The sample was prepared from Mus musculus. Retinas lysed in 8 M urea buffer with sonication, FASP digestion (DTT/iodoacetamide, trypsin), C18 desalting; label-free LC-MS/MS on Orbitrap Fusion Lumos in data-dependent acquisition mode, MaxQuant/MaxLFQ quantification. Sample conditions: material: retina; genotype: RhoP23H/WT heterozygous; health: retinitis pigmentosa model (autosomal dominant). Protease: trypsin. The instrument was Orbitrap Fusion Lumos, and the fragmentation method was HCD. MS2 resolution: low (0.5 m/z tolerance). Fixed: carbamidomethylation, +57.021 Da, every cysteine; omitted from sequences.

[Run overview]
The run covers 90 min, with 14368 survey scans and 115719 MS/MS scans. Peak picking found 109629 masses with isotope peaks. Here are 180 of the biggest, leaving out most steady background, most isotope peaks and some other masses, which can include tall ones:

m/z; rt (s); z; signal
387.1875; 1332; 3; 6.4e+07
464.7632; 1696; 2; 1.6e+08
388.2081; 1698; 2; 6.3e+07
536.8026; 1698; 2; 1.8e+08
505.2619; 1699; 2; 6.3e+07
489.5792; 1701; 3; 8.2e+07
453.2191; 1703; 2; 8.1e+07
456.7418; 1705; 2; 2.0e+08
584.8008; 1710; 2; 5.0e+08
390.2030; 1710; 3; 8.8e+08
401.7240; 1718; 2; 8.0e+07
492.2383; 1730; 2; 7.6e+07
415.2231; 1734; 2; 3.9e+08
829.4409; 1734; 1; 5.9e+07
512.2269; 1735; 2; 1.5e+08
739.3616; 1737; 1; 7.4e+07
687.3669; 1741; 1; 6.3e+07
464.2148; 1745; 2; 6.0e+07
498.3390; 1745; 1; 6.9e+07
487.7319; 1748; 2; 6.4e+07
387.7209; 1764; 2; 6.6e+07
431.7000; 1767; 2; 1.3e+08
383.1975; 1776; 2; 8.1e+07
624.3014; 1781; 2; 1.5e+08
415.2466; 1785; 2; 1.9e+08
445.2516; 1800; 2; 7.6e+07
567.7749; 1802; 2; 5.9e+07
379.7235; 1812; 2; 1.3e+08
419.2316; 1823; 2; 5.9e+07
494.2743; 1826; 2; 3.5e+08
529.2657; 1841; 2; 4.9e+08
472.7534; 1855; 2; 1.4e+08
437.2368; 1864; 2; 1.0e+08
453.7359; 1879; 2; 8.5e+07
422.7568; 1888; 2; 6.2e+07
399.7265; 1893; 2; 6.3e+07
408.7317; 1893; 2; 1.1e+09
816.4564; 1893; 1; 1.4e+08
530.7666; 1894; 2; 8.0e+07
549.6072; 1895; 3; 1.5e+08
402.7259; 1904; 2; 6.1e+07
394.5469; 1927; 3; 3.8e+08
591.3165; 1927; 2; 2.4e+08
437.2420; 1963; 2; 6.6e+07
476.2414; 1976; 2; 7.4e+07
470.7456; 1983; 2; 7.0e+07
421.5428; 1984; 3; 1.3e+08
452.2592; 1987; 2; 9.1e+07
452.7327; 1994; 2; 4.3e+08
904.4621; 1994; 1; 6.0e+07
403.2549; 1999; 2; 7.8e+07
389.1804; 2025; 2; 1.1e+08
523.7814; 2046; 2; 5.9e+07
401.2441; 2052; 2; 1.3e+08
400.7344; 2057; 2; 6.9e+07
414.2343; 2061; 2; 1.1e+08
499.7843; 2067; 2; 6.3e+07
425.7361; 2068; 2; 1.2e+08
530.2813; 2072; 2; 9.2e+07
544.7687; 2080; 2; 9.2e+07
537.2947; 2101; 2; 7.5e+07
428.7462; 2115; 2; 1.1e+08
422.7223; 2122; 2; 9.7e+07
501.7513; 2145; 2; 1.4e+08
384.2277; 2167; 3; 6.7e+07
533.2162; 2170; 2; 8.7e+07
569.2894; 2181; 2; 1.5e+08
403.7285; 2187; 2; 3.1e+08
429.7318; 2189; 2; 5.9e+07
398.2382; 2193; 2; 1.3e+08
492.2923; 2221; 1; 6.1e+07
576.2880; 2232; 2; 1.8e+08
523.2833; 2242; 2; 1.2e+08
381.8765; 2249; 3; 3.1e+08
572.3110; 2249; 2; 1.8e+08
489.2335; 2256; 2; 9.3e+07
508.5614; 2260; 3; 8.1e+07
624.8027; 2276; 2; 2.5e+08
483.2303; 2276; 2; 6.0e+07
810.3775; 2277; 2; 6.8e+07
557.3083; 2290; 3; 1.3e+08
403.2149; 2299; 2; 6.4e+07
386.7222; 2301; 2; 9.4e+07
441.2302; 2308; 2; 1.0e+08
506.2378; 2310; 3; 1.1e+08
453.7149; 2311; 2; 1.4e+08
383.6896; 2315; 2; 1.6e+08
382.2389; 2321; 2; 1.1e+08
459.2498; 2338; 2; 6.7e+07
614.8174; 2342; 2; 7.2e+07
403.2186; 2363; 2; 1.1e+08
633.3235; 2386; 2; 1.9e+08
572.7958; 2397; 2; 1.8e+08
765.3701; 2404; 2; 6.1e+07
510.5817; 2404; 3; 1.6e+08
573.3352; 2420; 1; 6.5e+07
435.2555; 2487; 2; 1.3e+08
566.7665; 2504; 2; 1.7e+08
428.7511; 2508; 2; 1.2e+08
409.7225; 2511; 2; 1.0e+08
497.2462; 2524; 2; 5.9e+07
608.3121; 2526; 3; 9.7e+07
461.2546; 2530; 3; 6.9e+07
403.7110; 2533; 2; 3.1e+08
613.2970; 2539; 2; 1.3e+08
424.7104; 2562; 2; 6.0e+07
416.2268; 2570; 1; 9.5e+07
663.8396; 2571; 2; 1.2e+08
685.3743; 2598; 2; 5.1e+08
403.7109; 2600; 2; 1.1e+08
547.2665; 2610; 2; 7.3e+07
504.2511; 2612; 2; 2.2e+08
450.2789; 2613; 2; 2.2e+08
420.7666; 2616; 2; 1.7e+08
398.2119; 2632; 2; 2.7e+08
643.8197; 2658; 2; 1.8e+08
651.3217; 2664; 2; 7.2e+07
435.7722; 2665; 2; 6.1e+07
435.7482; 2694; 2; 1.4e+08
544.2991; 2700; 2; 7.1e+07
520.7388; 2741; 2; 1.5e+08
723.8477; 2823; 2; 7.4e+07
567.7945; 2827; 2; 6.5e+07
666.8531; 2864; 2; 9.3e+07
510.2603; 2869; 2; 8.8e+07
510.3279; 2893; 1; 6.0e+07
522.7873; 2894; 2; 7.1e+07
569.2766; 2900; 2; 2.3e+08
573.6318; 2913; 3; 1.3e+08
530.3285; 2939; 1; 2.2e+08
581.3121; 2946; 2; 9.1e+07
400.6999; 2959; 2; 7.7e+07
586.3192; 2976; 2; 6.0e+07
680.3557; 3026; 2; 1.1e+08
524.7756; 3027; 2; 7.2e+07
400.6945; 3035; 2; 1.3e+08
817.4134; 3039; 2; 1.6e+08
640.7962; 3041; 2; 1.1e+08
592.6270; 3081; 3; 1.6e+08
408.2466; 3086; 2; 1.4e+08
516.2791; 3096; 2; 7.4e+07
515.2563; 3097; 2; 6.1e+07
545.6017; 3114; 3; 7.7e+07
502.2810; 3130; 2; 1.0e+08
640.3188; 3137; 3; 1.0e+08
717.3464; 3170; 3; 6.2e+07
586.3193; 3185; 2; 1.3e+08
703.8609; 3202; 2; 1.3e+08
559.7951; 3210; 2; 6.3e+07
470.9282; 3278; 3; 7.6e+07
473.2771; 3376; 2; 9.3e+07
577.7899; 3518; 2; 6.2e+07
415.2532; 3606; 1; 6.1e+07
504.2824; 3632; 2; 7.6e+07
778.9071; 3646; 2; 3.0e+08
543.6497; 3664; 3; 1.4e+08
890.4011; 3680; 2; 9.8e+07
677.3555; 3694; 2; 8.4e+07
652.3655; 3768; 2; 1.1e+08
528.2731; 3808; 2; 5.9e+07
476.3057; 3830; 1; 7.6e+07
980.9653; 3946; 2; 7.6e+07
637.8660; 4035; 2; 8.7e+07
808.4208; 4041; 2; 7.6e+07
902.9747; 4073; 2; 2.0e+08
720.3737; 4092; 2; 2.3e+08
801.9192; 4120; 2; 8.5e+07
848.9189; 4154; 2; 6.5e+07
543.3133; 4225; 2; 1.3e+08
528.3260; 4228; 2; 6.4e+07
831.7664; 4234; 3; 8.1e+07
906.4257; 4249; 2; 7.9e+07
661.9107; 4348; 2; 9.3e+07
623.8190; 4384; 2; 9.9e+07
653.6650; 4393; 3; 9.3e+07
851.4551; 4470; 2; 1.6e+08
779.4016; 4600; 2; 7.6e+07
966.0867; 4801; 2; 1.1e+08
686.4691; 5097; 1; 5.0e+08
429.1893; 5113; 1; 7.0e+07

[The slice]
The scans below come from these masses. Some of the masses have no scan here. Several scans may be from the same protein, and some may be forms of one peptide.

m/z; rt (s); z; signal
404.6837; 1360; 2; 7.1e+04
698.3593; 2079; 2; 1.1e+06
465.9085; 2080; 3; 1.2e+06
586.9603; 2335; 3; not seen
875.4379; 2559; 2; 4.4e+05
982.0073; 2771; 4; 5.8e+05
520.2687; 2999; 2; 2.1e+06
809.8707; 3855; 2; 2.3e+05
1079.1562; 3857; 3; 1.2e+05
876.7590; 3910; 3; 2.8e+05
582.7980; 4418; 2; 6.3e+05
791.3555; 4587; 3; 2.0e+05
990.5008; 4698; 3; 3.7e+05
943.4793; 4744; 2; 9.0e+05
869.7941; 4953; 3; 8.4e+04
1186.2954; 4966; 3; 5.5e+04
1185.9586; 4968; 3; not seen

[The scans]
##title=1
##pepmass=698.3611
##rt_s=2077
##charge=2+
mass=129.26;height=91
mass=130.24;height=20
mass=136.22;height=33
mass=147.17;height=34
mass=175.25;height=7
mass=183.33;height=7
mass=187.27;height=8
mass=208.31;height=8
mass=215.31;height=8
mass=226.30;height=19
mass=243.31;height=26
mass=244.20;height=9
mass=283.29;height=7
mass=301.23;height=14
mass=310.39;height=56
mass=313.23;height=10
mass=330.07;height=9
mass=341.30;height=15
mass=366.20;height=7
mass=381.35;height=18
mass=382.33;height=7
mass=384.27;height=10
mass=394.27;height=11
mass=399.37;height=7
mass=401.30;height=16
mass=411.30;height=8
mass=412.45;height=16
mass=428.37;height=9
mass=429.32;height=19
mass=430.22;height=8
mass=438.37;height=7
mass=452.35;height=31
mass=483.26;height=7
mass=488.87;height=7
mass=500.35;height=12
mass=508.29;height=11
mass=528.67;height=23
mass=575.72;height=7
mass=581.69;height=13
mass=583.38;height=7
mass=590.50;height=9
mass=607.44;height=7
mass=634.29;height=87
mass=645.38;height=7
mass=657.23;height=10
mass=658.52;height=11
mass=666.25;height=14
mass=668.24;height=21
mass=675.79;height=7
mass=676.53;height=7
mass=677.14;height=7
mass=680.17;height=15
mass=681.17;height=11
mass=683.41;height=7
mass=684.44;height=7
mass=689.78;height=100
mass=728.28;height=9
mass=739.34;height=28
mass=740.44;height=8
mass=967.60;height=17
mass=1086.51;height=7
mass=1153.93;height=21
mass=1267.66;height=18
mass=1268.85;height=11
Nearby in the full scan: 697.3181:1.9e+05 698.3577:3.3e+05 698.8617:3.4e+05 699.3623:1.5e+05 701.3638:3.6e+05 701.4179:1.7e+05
Peptide candidates: {"KNSVVEASEAAYK": "99%"}
Source protein: 14-3-3 protein eta (Ywhah, P68510)
Marked peaks: 147.17 [y1]; 310.39 [y2]; 381.35 [y3]; 452.35 [y4]; 668.24 [y6]; 739.34 [y7]; 967.60 [y9]; 1153.93 [y11]; 1267.66 [y12]; 634.29 [y12 2+]; 243.31 [b2]; 330.07 [b3]; 429.32 [b4]; 528.67 [b5]; 657.23 [b6]; 728.28 [b7]; 1086.51 [b11]; 129.26 [y1-H2O]; 226.30 [b2-NH3]; 313.23 [b3-NH3]; 411.30 [b4-H2O]; 412.45 [b4-NH3]; 215.31 [a2]; 401.30 [a4]; 500.35 [a5]; 689.78 [prec-H2O 2+]; 136.22 [Y immonium]; 740.44 [y7 iso1]; 1268.85 [y12 iso1]

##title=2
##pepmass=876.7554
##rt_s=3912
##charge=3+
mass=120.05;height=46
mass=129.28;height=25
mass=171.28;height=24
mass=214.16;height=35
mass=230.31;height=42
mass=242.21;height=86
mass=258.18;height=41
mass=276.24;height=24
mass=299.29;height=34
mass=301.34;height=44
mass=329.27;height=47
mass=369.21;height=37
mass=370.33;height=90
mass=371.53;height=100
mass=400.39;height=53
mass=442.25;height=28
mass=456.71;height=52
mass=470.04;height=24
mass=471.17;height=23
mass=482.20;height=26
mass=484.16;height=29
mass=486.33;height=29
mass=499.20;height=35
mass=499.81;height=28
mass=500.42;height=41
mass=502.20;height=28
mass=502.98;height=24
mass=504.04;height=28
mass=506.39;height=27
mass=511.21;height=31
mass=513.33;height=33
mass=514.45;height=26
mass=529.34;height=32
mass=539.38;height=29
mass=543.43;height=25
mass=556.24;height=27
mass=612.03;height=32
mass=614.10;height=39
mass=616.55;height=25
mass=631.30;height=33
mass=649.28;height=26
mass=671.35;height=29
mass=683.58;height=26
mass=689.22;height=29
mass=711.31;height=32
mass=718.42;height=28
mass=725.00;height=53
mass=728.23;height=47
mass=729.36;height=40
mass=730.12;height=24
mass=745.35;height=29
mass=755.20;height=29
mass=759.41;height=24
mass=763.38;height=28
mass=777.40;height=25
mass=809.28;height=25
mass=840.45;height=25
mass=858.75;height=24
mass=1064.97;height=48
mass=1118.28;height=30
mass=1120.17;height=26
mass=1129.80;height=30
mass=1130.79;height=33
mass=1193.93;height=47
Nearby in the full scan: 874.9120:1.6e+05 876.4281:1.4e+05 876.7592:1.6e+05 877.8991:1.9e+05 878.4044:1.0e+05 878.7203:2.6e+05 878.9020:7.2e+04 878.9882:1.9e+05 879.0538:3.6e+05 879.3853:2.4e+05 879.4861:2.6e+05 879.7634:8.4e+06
Peptide candidates: {"AGLQEGDQVLAVNDVDFQDIEHSK at M+1": "85%"}
Source protein: PDZ domain-containing protein 11 (Pdzd11, Q9CZG9)
Marked peaks: 371.53 [y3]; 500.42 [y4]; 728.23 [y6]; 809.28 [y14 2+]; 1129.80 [y20 2+]; 1193.93 [y21 2+]; 242.21 [b3]; 370.33 [b4]; 499.20 [b5]; 556.24 [b6]; 671.35 [b7]; 506.39 [b10 2+]; 539.38 [b6-NH3]; 1120.17 [b21-H2O 2+]; 214.16 [a3]; 129.28 [b2 or y1-H2O]; 482.20 [b5-NH3 or y4-H2O]; 1064.97 [y19 2+ or b20 2+]; 120.05 [F immonium]

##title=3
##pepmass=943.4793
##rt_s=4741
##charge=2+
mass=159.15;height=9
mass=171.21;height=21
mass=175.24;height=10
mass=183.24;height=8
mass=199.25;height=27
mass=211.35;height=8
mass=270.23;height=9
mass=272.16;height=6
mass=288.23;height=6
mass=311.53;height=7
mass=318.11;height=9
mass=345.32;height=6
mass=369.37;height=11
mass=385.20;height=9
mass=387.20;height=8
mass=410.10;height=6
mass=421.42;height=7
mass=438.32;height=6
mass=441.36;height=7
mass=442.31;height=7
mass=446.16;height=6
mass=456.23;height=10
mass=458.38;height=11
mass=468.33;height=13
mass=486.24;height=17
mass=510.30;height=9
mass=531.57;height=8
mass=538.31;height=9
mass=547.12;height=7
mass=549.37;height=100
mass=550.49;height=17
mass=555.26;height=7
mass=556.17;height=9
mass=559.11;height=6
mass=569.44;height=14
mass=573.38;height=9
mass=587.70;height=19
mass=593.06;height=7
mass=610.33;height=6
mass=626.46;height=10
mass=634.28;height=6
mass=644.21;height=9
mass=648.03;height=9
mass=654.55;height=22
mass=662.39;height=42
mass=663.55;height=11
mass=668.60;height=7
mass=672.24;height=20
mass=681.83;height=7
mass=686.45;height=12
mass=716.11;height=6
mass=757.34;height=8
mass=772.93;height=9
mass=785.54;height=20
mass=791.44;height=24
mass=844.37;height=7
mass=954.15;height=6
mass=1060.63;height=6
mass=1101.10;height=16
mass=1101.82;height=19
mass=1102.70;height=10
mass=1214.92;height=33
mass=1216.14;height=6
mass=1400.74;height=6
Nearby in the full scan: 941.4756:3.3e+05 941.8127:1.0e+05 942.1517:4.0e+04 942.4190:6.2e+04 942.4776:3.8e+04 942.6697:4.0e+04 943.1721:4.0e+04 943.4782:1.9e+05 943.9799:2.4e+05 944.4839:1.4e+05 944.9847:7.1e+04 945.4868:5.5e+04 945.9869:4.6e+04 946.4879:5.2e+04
Peptide candidates: {"VVEGTWIFYELPNYR": "99%"}
Source protein: Gamma-crystallin S (Crygs, O35486)
Marked peaks: 175.24 [y1]; 549.37 [y4]; 662.39 [y5]; 791.44 [y6]; 1101.82 [y8]; 1214.92 [y9]; 1400.74 [y10]; 199.25 [b2]; 385.20 [b4]; 486.24 [b5]; 672.24 [b6]; 785.54 [b7]; 468.33 [b5-H2O]; 654.55 [b6-H2O]; 171.21 [a2]; 458.38 [a5]; 159.15 [W immonium]; 550.49 [y4 iso1]; 663.55 [y5 iso1]; 1102.70 [y8 iso1]

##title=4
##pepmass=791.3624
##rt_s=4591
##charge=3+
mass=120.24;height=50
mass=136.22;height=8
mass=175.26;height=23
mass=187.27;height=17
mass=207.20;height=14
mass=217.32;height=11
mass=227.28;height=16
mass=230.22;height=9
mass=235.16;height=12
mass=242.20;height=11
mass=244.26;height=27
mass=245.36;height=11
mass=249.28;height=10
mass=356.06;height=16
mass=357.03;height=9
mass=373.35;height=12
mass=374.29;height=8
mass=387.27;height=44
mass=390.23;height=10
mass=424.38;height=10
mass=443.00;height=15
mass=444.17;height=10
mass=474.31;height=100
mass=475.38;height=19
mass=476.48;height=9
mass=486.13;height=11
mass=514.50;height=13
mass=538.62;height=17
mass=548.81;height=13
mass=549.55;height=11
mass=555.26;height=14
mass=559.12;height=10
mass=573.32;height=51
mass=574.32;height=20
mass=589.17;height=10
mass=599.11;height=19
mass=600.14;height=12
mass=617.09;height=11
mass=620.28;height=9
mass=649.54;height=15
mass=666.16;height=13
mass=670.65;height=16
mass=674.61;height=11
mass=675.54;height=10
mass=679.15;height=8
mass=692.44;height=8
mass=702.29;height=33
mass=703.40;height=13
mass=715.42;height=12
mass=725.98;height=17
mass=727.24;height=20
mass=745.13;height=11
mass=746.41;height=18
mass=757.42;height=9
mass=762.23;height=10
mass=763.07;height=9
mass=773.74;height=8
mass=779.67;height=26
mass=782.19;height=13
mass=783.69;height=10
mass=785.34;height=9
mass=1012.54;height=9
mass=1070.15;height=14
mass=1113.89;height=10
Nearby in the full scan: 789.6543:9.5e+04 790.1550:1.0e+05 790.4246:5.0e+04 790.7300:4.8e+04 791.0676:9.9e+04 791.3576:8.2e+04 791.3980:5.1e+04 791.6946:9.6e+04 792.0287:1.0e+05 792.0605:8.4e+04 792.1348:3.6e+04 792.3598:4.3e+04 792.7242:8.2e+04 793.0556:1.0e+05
Peptide candidates: {"AMEEGVNHM(+15.99)WTVSAFQQ(+0.98)HPR": "40%", "AM(+15.99)EEGVNHMWTVSAFQQ(+0.98)HPR": "5%"}
These differ only in where the modification sits.
Source protein: Glucosamine-6-phosphate deaminase 2 (Gnpda2, Q9CRC9), if the peptide is right
Marked peaks (best match): 175.26 [y1]; 443.00 [y7 2+]; 745.13 [b13 2+]; 120.24 [F immonium]

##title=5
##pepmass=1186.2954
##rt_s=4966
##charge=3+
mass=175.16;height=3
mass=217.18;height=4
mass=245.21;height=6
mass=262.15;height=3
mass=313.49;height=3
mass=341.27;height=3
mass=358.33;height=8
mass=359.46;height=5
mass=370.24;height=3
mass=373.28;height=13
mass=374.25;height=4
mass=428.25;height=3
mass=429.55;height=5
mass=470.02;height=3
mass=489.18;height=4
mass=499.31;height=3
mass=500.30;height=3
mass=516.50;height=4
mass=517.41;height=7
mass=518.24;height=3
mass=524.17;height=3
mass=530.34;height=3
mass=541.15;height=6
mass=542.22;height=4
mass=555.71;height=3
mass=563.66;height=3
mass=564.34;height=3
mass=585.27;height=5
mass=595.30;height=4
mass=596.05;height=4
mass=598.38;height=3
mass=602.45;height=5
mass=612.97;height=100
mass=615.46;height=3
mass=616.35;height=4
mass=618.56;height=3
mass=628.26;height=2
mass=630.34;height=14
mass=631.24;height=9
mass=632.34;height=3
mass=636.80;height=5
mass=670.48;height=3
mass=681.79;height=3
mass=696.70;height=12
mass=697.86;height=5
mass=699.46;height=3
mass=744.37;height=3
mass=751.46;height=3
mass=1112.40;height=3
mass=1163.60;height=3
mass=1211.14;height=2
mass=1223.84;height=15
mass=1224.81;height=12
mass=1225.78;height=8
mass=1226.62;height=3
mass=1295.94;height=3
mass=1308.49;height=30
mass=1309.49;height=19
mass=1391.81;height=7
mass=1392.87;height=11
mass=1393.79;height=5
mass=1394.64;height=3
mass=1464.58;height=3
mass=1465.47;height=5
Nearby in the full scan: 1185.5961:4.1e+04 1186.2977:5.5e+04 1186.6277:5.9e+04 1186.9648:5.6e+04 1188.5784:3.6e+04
Peptide candidates: {"ASNPFLPSGAPPTGPSVTNPFQPAPPATLTLNQLR at M+1": "25%", "ASNPFLPSGAPPTGPSVTNPFQPAPPATLTLN(+0.98)QLR": "5%", "ASNPFLPSGAPPTGPSVTNPFQ(+0.98)PAPPATLTLNQLR": "5%", "ASNPFLPSGAPPTGPSVTN(+0.98)PFQPAPPATLTLNQLR": "5%"}
Source protein: Epsin-1 (Epn1, Q80VP1), if the peptide is right
Marked peaks (best match): 175.16 [y1]; 530.34 [y4]; 429.55 [y7 2+]; 1223.84 [y11]; 370.24 [b4]; 517.41 [b5]; 630.34 [b6]; 499.31 [b5-H2O]; 245.21 [a3]; 696.70 [y13 2+ or b15 2+]; 518.24 [b5 iso1]; 1224.81 [y11 iso1]

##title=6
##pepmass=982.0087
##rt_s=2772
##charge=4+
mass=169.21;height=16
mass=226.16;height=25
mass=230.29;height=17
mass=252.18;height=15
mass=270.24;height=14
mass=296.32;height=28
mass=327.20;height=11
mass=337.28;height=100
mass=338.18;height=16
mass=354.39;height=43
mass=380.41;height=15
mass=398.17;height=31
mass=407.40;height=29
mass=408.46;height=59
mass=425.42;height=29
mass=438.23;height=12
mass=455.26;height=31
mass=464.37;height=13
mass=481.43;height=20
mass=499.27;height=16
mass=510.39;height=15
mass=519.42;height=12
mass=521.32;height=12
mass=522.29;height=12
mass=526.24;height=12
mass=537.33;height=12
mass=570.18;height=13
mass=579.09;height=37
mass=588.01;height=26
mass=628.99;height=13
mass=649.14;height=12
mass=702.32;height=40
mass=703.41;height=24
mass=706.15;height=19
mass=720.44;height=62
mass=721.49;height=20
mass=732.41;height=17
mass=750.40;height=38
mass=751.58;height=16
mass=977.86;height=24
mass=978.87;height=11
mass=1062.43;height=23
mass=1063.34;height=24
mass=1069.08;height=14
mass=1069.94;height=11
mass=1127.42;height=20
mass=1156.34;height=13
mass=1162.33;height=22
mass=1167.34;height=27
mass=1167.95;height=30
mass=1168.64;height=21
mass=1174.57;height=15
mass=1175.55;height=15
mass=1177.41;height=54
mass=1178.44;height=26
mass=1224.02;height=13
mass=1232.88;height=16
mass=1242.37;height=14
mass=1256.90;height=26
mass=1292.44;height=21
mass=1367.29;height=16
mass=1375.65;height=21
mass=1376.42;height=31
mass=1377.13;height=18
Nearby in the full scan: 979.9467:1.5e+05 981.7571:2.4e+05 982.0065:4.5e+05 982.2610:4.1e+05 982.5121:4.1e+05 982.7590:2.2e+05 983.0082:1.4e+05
Peptide candidates: {"QPQAPPTPQQTPATQTQGLPTQAQATPQHQQQHLLK at M+1": "70%"}
Source protein: AP2-associated protein kinase 1 (Aak1, Q3UHJ0), if the peptide is right
Marked peaks: 510.39 [y4]; 1256.90 [y10]; 628.99 [y10 2+]; 1177.41 [y21 2+]; 1069.08 [y29 3+]; 226.16 [b2]; 354.39 [b3]; 425.42 [b4]; 720.44 [b7]; 337.28 [b3-NH3]; 407.40 [b4-H2O]; 721.49 [b7 iso1]

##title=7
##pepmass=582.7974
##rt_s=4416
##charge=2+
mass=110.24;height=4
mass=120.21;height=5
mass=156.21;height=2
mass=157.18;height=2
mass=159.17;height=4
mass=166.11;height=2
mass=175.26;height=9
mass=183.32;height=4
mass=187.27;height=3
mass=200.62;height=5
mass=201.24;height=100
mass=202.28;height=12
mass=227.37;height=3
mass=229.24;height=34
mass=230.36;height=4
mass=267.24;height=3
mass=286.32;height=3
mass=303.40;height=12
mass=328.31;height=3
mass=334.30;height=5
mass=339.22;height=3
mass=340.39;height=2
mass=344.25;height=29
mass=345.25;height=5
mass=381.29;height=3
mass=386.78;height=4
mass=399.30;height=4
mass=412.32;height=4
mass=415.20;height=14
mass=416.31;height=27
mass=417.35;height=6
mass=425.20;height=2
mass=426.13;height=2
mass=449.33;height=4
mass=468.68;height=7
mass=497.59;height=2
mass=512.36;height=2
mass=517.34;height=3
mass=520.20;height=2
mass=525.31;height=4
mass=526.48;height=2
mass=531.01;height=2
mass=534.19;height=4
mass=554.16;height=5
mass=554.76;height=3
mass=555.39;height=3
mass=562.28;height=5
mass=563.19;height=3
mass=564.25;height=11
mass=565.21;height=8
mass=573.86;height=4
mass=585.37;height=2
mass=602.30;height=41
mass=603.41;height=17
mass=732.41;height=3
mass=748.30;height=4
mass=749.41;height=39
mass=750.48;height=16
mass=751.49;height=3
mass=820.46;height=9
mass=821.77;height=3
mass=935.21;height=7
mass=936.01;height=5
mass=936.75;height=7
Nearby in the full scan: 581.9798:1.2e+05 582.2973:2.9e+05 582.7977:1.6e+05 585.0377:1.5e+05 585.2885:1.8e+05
Peptide candidates: {"DIDAFWLQR at M+1": "90%", "NNLIM(+15.99)M(+15.99)LQR": "5%"}
More than one sequence is compatible with the scan.
Source protein: U5 small nuclear ribonucleoprotein 200 kDa helicase (Snrnp200, Q6P4T2)
Marked peaks (best match): 175.26 [y1]; 303.40 [y2]; 416.31 [y3]; 602.30 [y4]; 749.41 [y5]; 820.46 [y6]; 229.24 [b2]; 344.25 [b3]; 415.20 [b4]; 562.28 [b5]; 748.30 [b6]; 399.30 [y3-NH3]; 585.37 [y4-NH3]; 732.41 [y5-NH3]; 201.24 [a2]; 120.21 [F immonium]; 159.17 [W immonium]; 417.35 [y3 iso1]; 603.41 [y4 iso1]; 750.48 [y5 iso1]

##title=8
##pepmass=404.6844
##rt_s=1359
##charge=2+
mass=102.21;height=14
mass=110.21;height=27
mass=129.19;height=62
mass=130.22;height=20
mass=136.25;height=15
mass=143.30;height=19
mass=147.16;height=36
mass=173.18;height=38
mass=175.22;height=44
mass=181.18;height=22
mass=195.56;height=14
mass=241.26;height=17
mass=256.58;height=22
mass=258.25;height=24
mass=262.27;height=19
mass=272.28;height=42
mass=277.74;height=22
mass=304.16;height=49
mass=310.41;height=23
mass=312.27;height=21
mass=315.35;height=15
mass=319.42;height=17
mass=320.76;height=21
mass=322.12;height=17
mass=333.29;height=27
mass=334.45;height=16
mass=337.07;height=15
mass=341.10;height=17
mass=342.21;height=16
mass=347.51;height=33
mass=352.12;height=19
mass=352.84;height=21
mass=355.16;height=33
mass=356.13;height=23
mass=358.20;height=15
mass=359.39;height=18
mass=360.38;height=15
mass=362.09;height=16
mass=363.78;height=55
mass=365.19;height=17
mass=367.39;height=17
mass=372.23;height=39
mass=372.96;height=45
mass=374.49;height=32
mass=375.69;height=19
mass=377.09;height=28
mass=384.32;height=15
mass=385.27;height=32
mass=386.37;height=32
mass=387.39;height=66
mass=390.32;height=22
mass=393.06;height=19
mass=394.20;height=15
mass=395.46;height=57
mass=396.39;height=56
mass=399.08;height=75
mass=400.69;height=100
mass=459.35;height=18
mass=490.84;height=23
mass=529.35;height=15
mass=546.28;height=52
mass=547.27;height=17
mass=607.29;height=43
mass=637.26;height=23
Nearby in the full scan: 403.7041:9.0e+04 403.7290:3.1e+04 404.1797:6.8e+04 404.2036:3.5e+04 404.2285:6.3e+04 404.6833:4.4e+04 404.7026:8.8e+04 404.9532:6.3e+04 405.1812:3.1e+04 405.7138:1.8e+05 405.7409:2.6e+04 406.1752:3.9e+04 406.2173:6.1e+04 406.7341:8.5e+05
Peptide candidates: {"EAVSCSR": "55%"}
Source protein: RING-type E3 ubiquitin transferase (Mid2, B1AVF5), if the peptide is right
Marked peaks: 175.22 [y1]; 262.27 [y2]; 173.18 [a2]; 272.28 [a3]; 395.46 [prec-H2O 2+]

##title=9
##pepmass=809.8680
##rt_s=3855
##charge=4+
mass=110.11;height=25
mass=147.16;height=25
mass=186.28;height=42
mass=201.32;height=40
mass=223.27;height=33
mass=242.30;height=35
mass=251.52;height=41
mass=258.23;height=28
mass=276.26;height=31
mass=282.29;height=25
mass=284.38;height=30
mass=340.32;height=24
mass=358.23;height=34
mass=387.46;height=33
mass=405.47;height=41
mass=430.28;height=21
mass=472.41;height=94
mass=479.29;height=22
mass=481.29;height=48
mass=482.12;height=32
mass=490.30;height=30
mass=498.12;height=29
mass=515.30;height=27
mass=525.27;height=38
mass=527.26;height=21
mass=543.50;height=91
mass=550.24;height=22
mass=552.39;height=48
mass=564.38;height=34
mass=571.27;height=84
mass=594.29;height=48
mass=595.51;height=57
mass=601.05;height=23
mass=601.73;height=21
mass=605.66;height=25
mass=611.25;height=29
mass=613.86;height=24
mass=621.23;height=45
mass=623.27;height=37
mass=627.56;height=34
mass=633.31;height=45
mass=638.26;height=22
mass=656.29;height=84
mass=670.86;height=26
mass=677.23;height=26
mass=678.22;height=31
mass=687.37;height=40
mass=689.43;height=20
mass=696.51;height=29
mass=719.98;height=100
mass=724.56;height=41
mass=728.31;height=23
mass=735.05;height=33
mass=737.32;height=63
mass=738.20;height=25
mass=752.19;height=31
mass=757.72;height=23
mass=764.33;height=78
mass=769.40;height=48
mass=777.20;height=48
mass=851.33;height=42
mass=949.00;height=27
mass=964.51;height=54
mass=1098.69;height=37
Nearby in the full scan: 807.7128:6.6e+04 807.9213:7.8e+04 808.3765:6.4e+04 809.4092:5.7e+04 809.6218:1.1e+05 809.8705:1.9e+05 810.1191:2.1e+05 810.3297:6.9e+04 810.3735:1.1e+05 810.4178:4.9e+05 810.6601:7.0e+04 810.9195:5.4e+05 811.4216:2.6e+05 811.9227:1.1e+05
Peptide candidates: {"HIDIDPNNAHILDGNAADLQ(+0.98)AECDAFEEK": "50%", "HIDIDPNNAHILDGNAADLQAECDAFEEK at M+1": "25%", "HIDIDPNNAHILDGN(+0.98)AADLQAECDAFEEK": "5%"}
Source protein: Glucosamine-6-phosphate deaminase 2 (Gnpda2, Q9CRC9)
Marked peaks (best match): 147.16 [y1]; 276.26 [y2]; 405.47 [y3]; 552.39 [y4]; 623.27 [y5]; 1098.69 [y9]; 728.31 [y12 2+]; 479.29 [b4]; 594.29 [b5]; 564.38 [b10 2+]; 621.23 [b11 2+]; 735.05 [b13 2+]; 571.27 [b16 3+]; 949.00 [b18 2+]; 633.31 [b18 3+]; 258.23 [y2-H2O]; 223.27 [a2]; 670.86 [y11 2+ or b19 3+]; 110.11 [H immonium]

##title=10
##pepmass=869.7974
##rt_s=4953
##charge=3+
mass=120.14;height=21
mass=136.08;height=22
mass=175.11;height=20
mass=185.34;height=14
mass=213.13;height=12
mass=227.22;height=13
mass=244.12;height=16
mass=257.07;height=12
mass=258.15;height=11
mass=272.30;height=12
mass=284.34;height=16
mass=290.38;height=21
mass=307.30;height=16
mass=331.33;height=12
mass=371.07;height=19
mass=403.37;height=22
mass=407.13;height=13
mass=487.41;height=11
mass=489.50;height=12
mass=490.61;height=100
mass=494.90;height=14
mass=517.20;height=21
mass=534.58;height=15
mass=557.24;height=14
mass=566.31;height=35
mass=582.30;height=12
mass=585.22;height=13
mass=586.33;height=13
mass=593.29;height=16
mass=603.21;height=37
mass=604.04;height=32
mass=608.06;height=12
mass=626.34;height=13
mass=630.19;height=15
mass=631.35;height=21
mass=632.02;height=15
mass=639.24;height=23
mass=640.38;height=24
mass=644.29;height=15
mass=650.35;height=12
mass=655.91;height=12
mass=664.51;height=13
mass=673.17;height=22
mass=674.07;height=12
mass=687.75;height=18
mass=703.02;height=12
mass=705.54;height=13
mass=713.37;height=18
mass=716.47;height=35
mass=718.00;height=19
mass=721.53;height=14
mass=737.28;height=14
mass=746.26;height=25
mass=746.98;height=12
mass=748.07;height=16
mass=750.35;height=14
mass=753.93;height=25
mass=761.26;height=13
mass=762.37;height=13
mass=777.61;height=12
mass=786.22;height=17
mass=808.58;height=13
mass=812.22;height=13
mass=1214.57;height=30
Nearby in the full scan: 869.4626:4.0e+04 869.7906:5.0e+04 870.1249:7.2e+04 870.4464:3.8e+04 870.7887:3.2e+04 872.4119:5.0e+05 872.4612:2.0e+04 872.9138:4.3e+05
Peptide candidates: {"DKENSVLTYQTILEQQILSIDR at M+1": "98%"}
Source protein: Protein phosphatase 1L (Ppm1l, Q8BHN0)
Marked peaks: 175.11 [y1]; 403.37 [y3]; 490.61 [y4]; 603.21 [y5]; 716.47 [y6]; 1214.57 [y10]; 608.06 [y10 2+]; 664.51 [y11 2+]; 244.12 [b2]; 673.17 [b6]; 786.22 [b7]; 640.38 [b11 2+]; 557.24 [b5-NH3]; 136.08 [Y immonium]; 674.07 [b6 iso1]

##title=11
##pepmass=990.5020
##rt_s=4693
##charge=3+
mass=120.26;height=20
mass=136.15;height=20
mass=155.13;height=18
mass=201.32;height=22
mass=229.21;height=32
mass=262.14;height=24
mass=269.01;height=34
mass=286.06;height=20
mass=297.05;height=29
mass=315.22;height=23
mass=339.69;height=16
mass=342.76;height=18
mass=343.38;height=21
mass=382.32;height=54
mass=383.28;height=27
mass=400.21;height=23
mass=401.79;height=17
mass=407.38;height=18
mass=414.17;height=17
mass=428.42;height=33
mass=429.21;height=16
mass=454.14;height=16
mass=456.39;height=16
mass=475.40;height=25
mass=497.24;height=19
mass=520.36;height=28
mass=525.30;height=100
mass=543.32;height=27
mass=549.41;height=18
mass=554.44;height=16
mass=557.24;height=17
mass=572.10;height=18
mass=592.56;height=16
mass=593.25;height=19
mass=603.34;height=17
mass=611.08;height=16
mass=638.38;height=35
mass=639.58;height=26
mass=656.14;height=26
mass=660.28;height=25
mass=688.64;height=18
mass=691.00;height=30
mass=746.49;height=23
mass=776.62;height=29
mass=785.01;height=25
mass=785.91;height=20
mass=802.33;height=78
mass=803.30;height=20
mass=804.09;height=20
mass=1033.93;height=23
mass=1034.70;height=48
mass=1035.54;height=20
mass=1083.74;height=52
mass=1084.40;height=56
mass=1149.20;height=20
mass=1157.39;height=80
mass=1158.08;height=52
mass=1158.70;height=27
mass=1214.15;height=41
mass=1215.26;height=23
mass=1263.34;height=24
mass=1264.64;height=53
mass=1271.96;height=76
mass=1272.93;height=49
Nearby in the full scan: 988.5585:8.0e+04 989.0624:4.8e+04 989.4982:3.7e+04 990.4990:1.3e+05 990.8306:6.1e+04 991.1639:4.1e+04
Peptide candidates: {"EAGGIDLFVGGIGPDGHIAFN(+0.98)EPGSSLVSR": "40%", "EAGGIDLFVGGIGPDGHIAFNEPGSSLVSR at M+1": "40%"}
Deamidation and a 13C precursor both add about 1 Da.
Source protein: Glucosamine-6-phosphate deaminase 2 (Gnpda2, Q9CRC9), if the peptide is right
Marked peaks (best match): 262.14 [y2]; 802.33 [y8]; 401.79 [y8 2+]; 1264.64 [y12]; 1034.70 [y21 2+]; 1157.39 [y23 2+]; 1214.15 [y24 2+]; 1271.96 [y25 2+]; 315.22 [b4]; 428.42 [b5]; 456.39 [y4-H2O]; 297.05 [b4-H2O]; 638.38 [b7-H2O]; 691.00 [b15-H2O 2+]; 400.21 [a5]; 543.32 [b6 or y5-H2O]; 1084.40 [y22 2+ or b22 2+]; 120.26 [F immonium]

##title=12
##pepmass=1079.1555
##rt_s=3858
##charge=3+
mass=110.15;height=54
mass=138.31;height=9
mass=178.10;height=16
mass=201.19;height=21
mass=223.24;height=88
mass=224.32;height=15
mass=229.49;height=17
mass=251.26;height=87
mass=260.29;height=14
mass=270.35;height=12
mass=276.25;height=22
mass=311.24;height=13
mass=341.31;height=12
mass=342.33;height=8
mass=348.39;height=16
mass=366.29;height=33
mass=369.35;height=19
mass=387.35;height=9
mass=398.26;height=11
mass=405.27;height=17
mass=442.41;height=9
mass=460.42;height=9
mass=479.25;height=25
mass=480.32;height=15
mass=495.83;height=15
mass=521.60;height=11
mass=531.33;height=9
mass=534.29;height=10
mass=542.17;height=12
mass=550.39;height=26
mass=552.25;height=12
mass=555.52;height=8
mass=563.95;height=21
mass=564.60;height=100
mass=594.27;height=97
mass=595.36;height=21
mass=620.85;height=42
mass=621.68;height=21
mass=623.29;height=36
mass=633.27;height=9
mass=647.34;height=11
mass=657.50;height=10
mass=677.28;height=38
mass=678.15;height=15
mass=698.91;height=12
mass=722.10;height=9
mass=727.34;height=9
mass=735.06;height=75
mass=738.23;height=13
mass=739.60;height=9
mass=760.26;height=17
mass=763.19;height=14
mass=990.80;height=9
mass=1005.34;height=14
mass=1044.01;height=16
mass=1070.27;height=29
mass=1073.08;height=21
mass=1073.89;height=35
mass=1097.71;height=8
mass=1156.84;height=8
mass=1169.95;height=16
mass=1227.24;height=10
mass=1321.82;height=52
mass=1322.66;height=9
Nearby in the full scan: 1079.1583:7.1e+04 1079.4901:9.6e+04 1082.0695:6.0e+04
Peptide candidates: {"HIDIDPNNAHILDGNAADLQAECDAFEEK": "99%"}
Source protein: Glucosamine-6-phosphate deaminase 2 (Gnpda2, Q9CRC9)
Marked peaks: 276.25 [y2]; 405.27 [y3]; 552.25 [y4]; 623.29 [y5]; 738.23 [y6]; 1321.82 [y24 2+]; 251.26 [b2]; 366.29 [b3]; 479.25 [b4]; 594.27 [b5]; 460.42 [b8 2+]; 495.83 [b9 2+]; 564.60 [b10 2+]; 620.85 [b11 2+]; 677.28 [b12 2+]; 735.06 [b13 2+]; 633.27 [b18 3+]; 1169.95 [b22 2+]; 534.29 [y4-H2O]; 223.24 [a2]; 110.15 [H immonium]; 595.36 [b5 iso1]

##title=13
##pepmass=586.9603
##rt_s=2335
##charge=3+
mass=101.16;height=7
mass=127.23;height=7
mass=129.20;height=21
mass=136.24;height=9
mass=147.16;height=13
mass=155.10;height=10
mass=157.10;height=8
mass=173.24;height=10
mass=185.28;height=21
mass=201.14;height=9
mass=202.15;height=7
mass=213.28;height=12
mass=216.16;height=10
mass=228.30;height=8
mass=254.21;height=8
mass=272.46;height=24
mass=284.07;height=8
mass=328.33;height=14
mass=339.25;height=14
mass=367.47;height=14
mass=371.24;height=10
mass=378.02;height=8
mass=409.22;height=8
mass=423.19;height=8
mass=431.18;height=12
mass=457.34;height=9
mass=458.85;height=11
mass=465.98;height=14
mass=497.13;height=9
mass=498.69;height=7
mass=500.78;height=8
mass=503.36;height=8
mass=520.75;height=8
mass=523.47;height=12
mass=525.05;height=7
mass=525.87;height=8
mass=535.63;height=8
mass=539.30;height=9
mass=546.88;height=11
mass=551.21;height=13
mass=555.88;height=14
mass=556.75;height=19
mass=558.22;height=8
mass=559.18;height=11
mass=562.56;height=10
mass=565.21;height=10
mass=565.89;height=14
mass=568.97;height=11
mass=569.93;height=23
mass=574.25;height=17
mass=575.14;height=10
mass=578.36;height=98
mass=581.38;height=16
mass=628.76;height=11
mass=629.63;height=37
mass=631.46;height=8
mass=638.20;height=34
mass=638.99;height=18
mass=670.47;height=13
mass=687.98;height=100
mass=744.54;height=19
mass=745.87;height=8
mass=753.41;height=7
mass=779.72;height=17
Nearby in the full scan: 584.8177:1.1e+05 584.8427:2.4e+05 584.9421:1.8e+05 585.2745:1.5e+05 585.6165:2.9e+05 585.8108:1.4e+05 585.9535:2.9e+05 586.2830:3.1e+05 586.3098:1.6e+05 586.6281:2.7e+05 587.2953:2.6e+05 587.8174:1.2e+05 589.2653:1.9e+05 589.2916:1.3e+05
Peptide candidates: {"EAALVQQ(+0.98)EEEKAEQR": "60%", "EAALVQ(+0.98)QEEEKAEQR": "20%", "EAALVQQEEEKAEQR at M+1": "10%"}
Source protein: Spliceosome associated factor 3, U4/U6 recycling protein (Sart3, Q9JLI8)
Marked peaks (best match): 503.36 [y4]; 631.46 [y5]; 574.25 [y9 2+]; 638.20 [y10 2+]; 687.98 [y11 2+]; 744.54 [y12 2+]; 201.14 [b2]; 371.24 [b7 2+]; 628.76 [b11 2+]; 157.10 [y1-H2O]; 254.21 [b3-H2O]; 629.63 [y10-H2O 2+ or y10-NH3 2+]

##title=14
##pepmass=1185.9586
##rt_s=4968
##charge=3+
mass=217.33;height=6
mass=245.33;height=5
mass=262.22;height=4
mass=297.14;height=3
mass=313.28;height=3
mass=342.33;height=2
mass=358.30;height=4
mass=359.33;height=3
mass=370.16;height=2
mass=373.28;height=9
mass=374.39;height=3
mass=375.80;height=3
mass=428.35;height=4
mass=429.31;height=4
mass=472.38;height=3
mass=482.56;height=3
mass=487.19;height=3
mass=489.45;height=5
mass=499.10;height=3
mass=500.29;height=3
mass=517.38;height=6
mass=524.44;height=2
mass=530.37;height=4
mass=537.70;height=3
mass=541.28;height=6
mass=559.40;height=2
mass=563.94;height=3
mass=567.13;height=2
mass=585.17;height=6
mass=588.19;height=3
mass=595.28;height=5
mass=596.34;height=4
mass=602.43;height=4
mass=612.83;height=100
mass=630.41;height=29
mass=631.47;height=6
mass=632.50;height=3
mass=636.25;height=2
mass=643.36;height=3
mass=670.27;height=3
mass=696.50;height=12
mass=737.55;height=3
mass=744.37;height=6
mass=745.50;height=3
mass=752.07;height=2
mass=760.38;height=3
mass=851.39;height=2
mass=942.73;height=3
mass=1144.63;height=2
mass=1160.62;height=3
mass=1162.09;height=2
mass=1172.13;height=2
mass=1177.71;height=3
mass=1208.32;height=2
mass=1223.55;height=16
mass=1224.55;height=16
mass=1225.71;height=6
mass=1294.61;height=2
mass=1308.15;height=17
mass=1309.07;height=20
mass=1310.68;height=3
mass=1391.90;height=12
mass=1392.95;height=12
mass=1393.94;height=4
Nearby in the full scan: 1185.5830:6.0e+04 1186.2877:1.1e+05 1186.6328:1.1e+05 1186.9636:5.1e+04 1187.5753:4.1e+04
Peptide candidates: {"ASNPFLPSGAPPTGPSVTNPFQPAPPATLTLNQLR": "90%"}
Source protein: Epsin-1 (Epn1, Q80VP1)
Marked peaks: 530.37 [y4]; 643.36 [y5]; 744.37 [y6]; 1223.55 [y11]; 612.83 [y11 2+]; 1391.90 [y13]; 1308.15 [y25 2+]; 370.16 [b4]; 517.38 [b5]; 630.41 [b6]; 942.73 [b10]; 696.50 [y13 2+ or b15 2+]; 631.47 [b6 iso1]; 745.50 [y6 iso1]; 1392.95 [y13 iso1]

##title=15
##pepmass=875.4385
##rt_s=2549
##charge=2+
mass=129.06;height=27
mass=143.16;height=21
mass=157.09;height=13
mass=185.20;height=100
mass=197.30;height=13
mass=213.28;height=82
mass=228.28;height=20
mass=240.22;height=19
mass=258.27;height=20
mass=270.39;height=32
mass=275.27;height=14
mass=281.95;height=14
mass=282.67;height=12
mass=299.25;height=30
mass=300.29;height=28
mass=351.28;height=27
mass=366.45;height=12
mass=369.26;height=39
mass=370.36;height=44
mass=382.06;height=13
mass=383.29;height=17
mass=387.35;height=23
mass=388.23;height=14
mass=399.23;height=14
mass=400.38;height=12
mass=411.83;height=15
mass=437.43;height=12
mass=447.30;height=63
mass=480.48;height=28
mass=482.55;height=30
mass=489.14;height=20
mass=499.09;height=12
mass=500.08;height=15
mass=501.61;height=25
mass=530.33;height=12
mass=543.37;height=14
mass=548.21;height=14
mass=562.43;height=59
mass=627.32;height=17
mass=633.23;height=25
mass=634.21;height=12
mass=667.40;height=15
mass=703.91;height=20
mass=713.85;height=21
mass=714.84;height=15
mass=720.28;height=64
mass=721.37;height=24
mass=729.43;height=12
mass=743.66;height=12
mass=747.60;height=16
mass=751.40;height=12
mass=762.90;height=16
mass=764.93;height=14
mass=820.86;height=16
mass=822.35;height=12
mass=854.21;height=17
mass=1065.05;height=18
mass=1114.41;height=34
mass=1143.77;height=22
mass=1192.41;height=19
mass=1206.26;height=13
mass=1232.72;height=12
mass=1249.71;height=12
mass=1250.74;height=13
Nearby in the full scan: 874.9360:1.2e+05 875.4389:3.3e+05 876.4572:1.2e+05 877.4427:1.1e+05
Peptide candidates: {"VISSIEQKTMADGNEK": "90%"}
Source protein: 14-3-3 protein eta (Ywhah, P68510)
Marked peaks: 447.30 [y4]; 562.43 [y5]; 633.23 [y6]; 1250.74 [y11]; 213.28 [b2]; 300.29 [b3]; 387.35 [b4]; 258.27 [y2-H2O]; 369.26 [b4-H2O]; 185.20 [a2]; 634.21 [y6 iso1]

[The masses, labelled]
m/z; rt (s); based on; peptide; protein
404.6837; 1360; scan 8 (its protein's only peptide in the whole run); EAVSCSR (uncertain); Mid2, if the peptide is right (rests on one peptide)
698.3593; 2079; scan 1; KNSVVEASEAAYK; Ywhah
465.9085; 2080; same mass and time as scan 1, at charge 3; KNSVVEASEAAYK; Ywhah
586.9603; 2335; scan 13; EAALVQQ(+0.98)EEEKAEQR (modification uncertain); Sart3
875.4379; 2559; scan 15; VISSIEQKTMADGNEK; Ywhah
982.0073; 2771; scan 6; QPQAPPTPQQTPATQTQGLPTQAQATPQHQQQHLLK at M+1 (uncertain); Aak1, if the peptide is right
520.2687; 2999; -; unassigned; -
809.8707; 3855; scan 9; HIDIDPNNAHILDGNAADLQ(+0.98)AECDAFEEK (modification uncertain); Gnpda2
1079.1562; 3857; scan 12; HIDIDPNNAHILDGNAADLQAECDAFEEK; Gnpda2
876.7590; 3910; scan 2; AGLQEGDQVLAVNDVDFQDIEHSK at M+1; Pdzd11
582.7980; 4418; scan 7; DIDAFWLQR at M+1; Snrnp200
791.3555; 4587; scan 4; AMEEGVNHM(+15.99)WTVSAFQQ(+0.98)HPR (only a guess); Gnpda2, if the peptide is right
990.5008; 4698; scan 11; EAGGIDLFVGGIGPDGHIAFN(+0.98)EPGSSLVSR (only a guess); Gnpda2, if the peptide is right
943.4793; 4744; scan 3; VVEGTWIFYELPNYR; Crygs
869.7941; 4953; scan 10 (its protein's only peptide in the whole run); DKENSVLTYQTILEQQILSIDR at M+1; Ppm1l (rests on one peptide)
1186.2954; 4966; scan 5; ASNPFLPSGAPPTGPSVTNPFQPAPPATLTLNQLR at M+1 (only a guess); Epn1, if the peptide is right
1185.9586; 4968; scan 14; ASNPFLPSGAPPTGPSVTNPFQPAPPATLTLNQLR; Epn1

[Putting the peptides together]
- Scans 1 and 15: 2 peptides of 14-3-3 protein eta (Ywhah, P68510). These scans cover residues 62-77 and 143-155 of its 246 residues.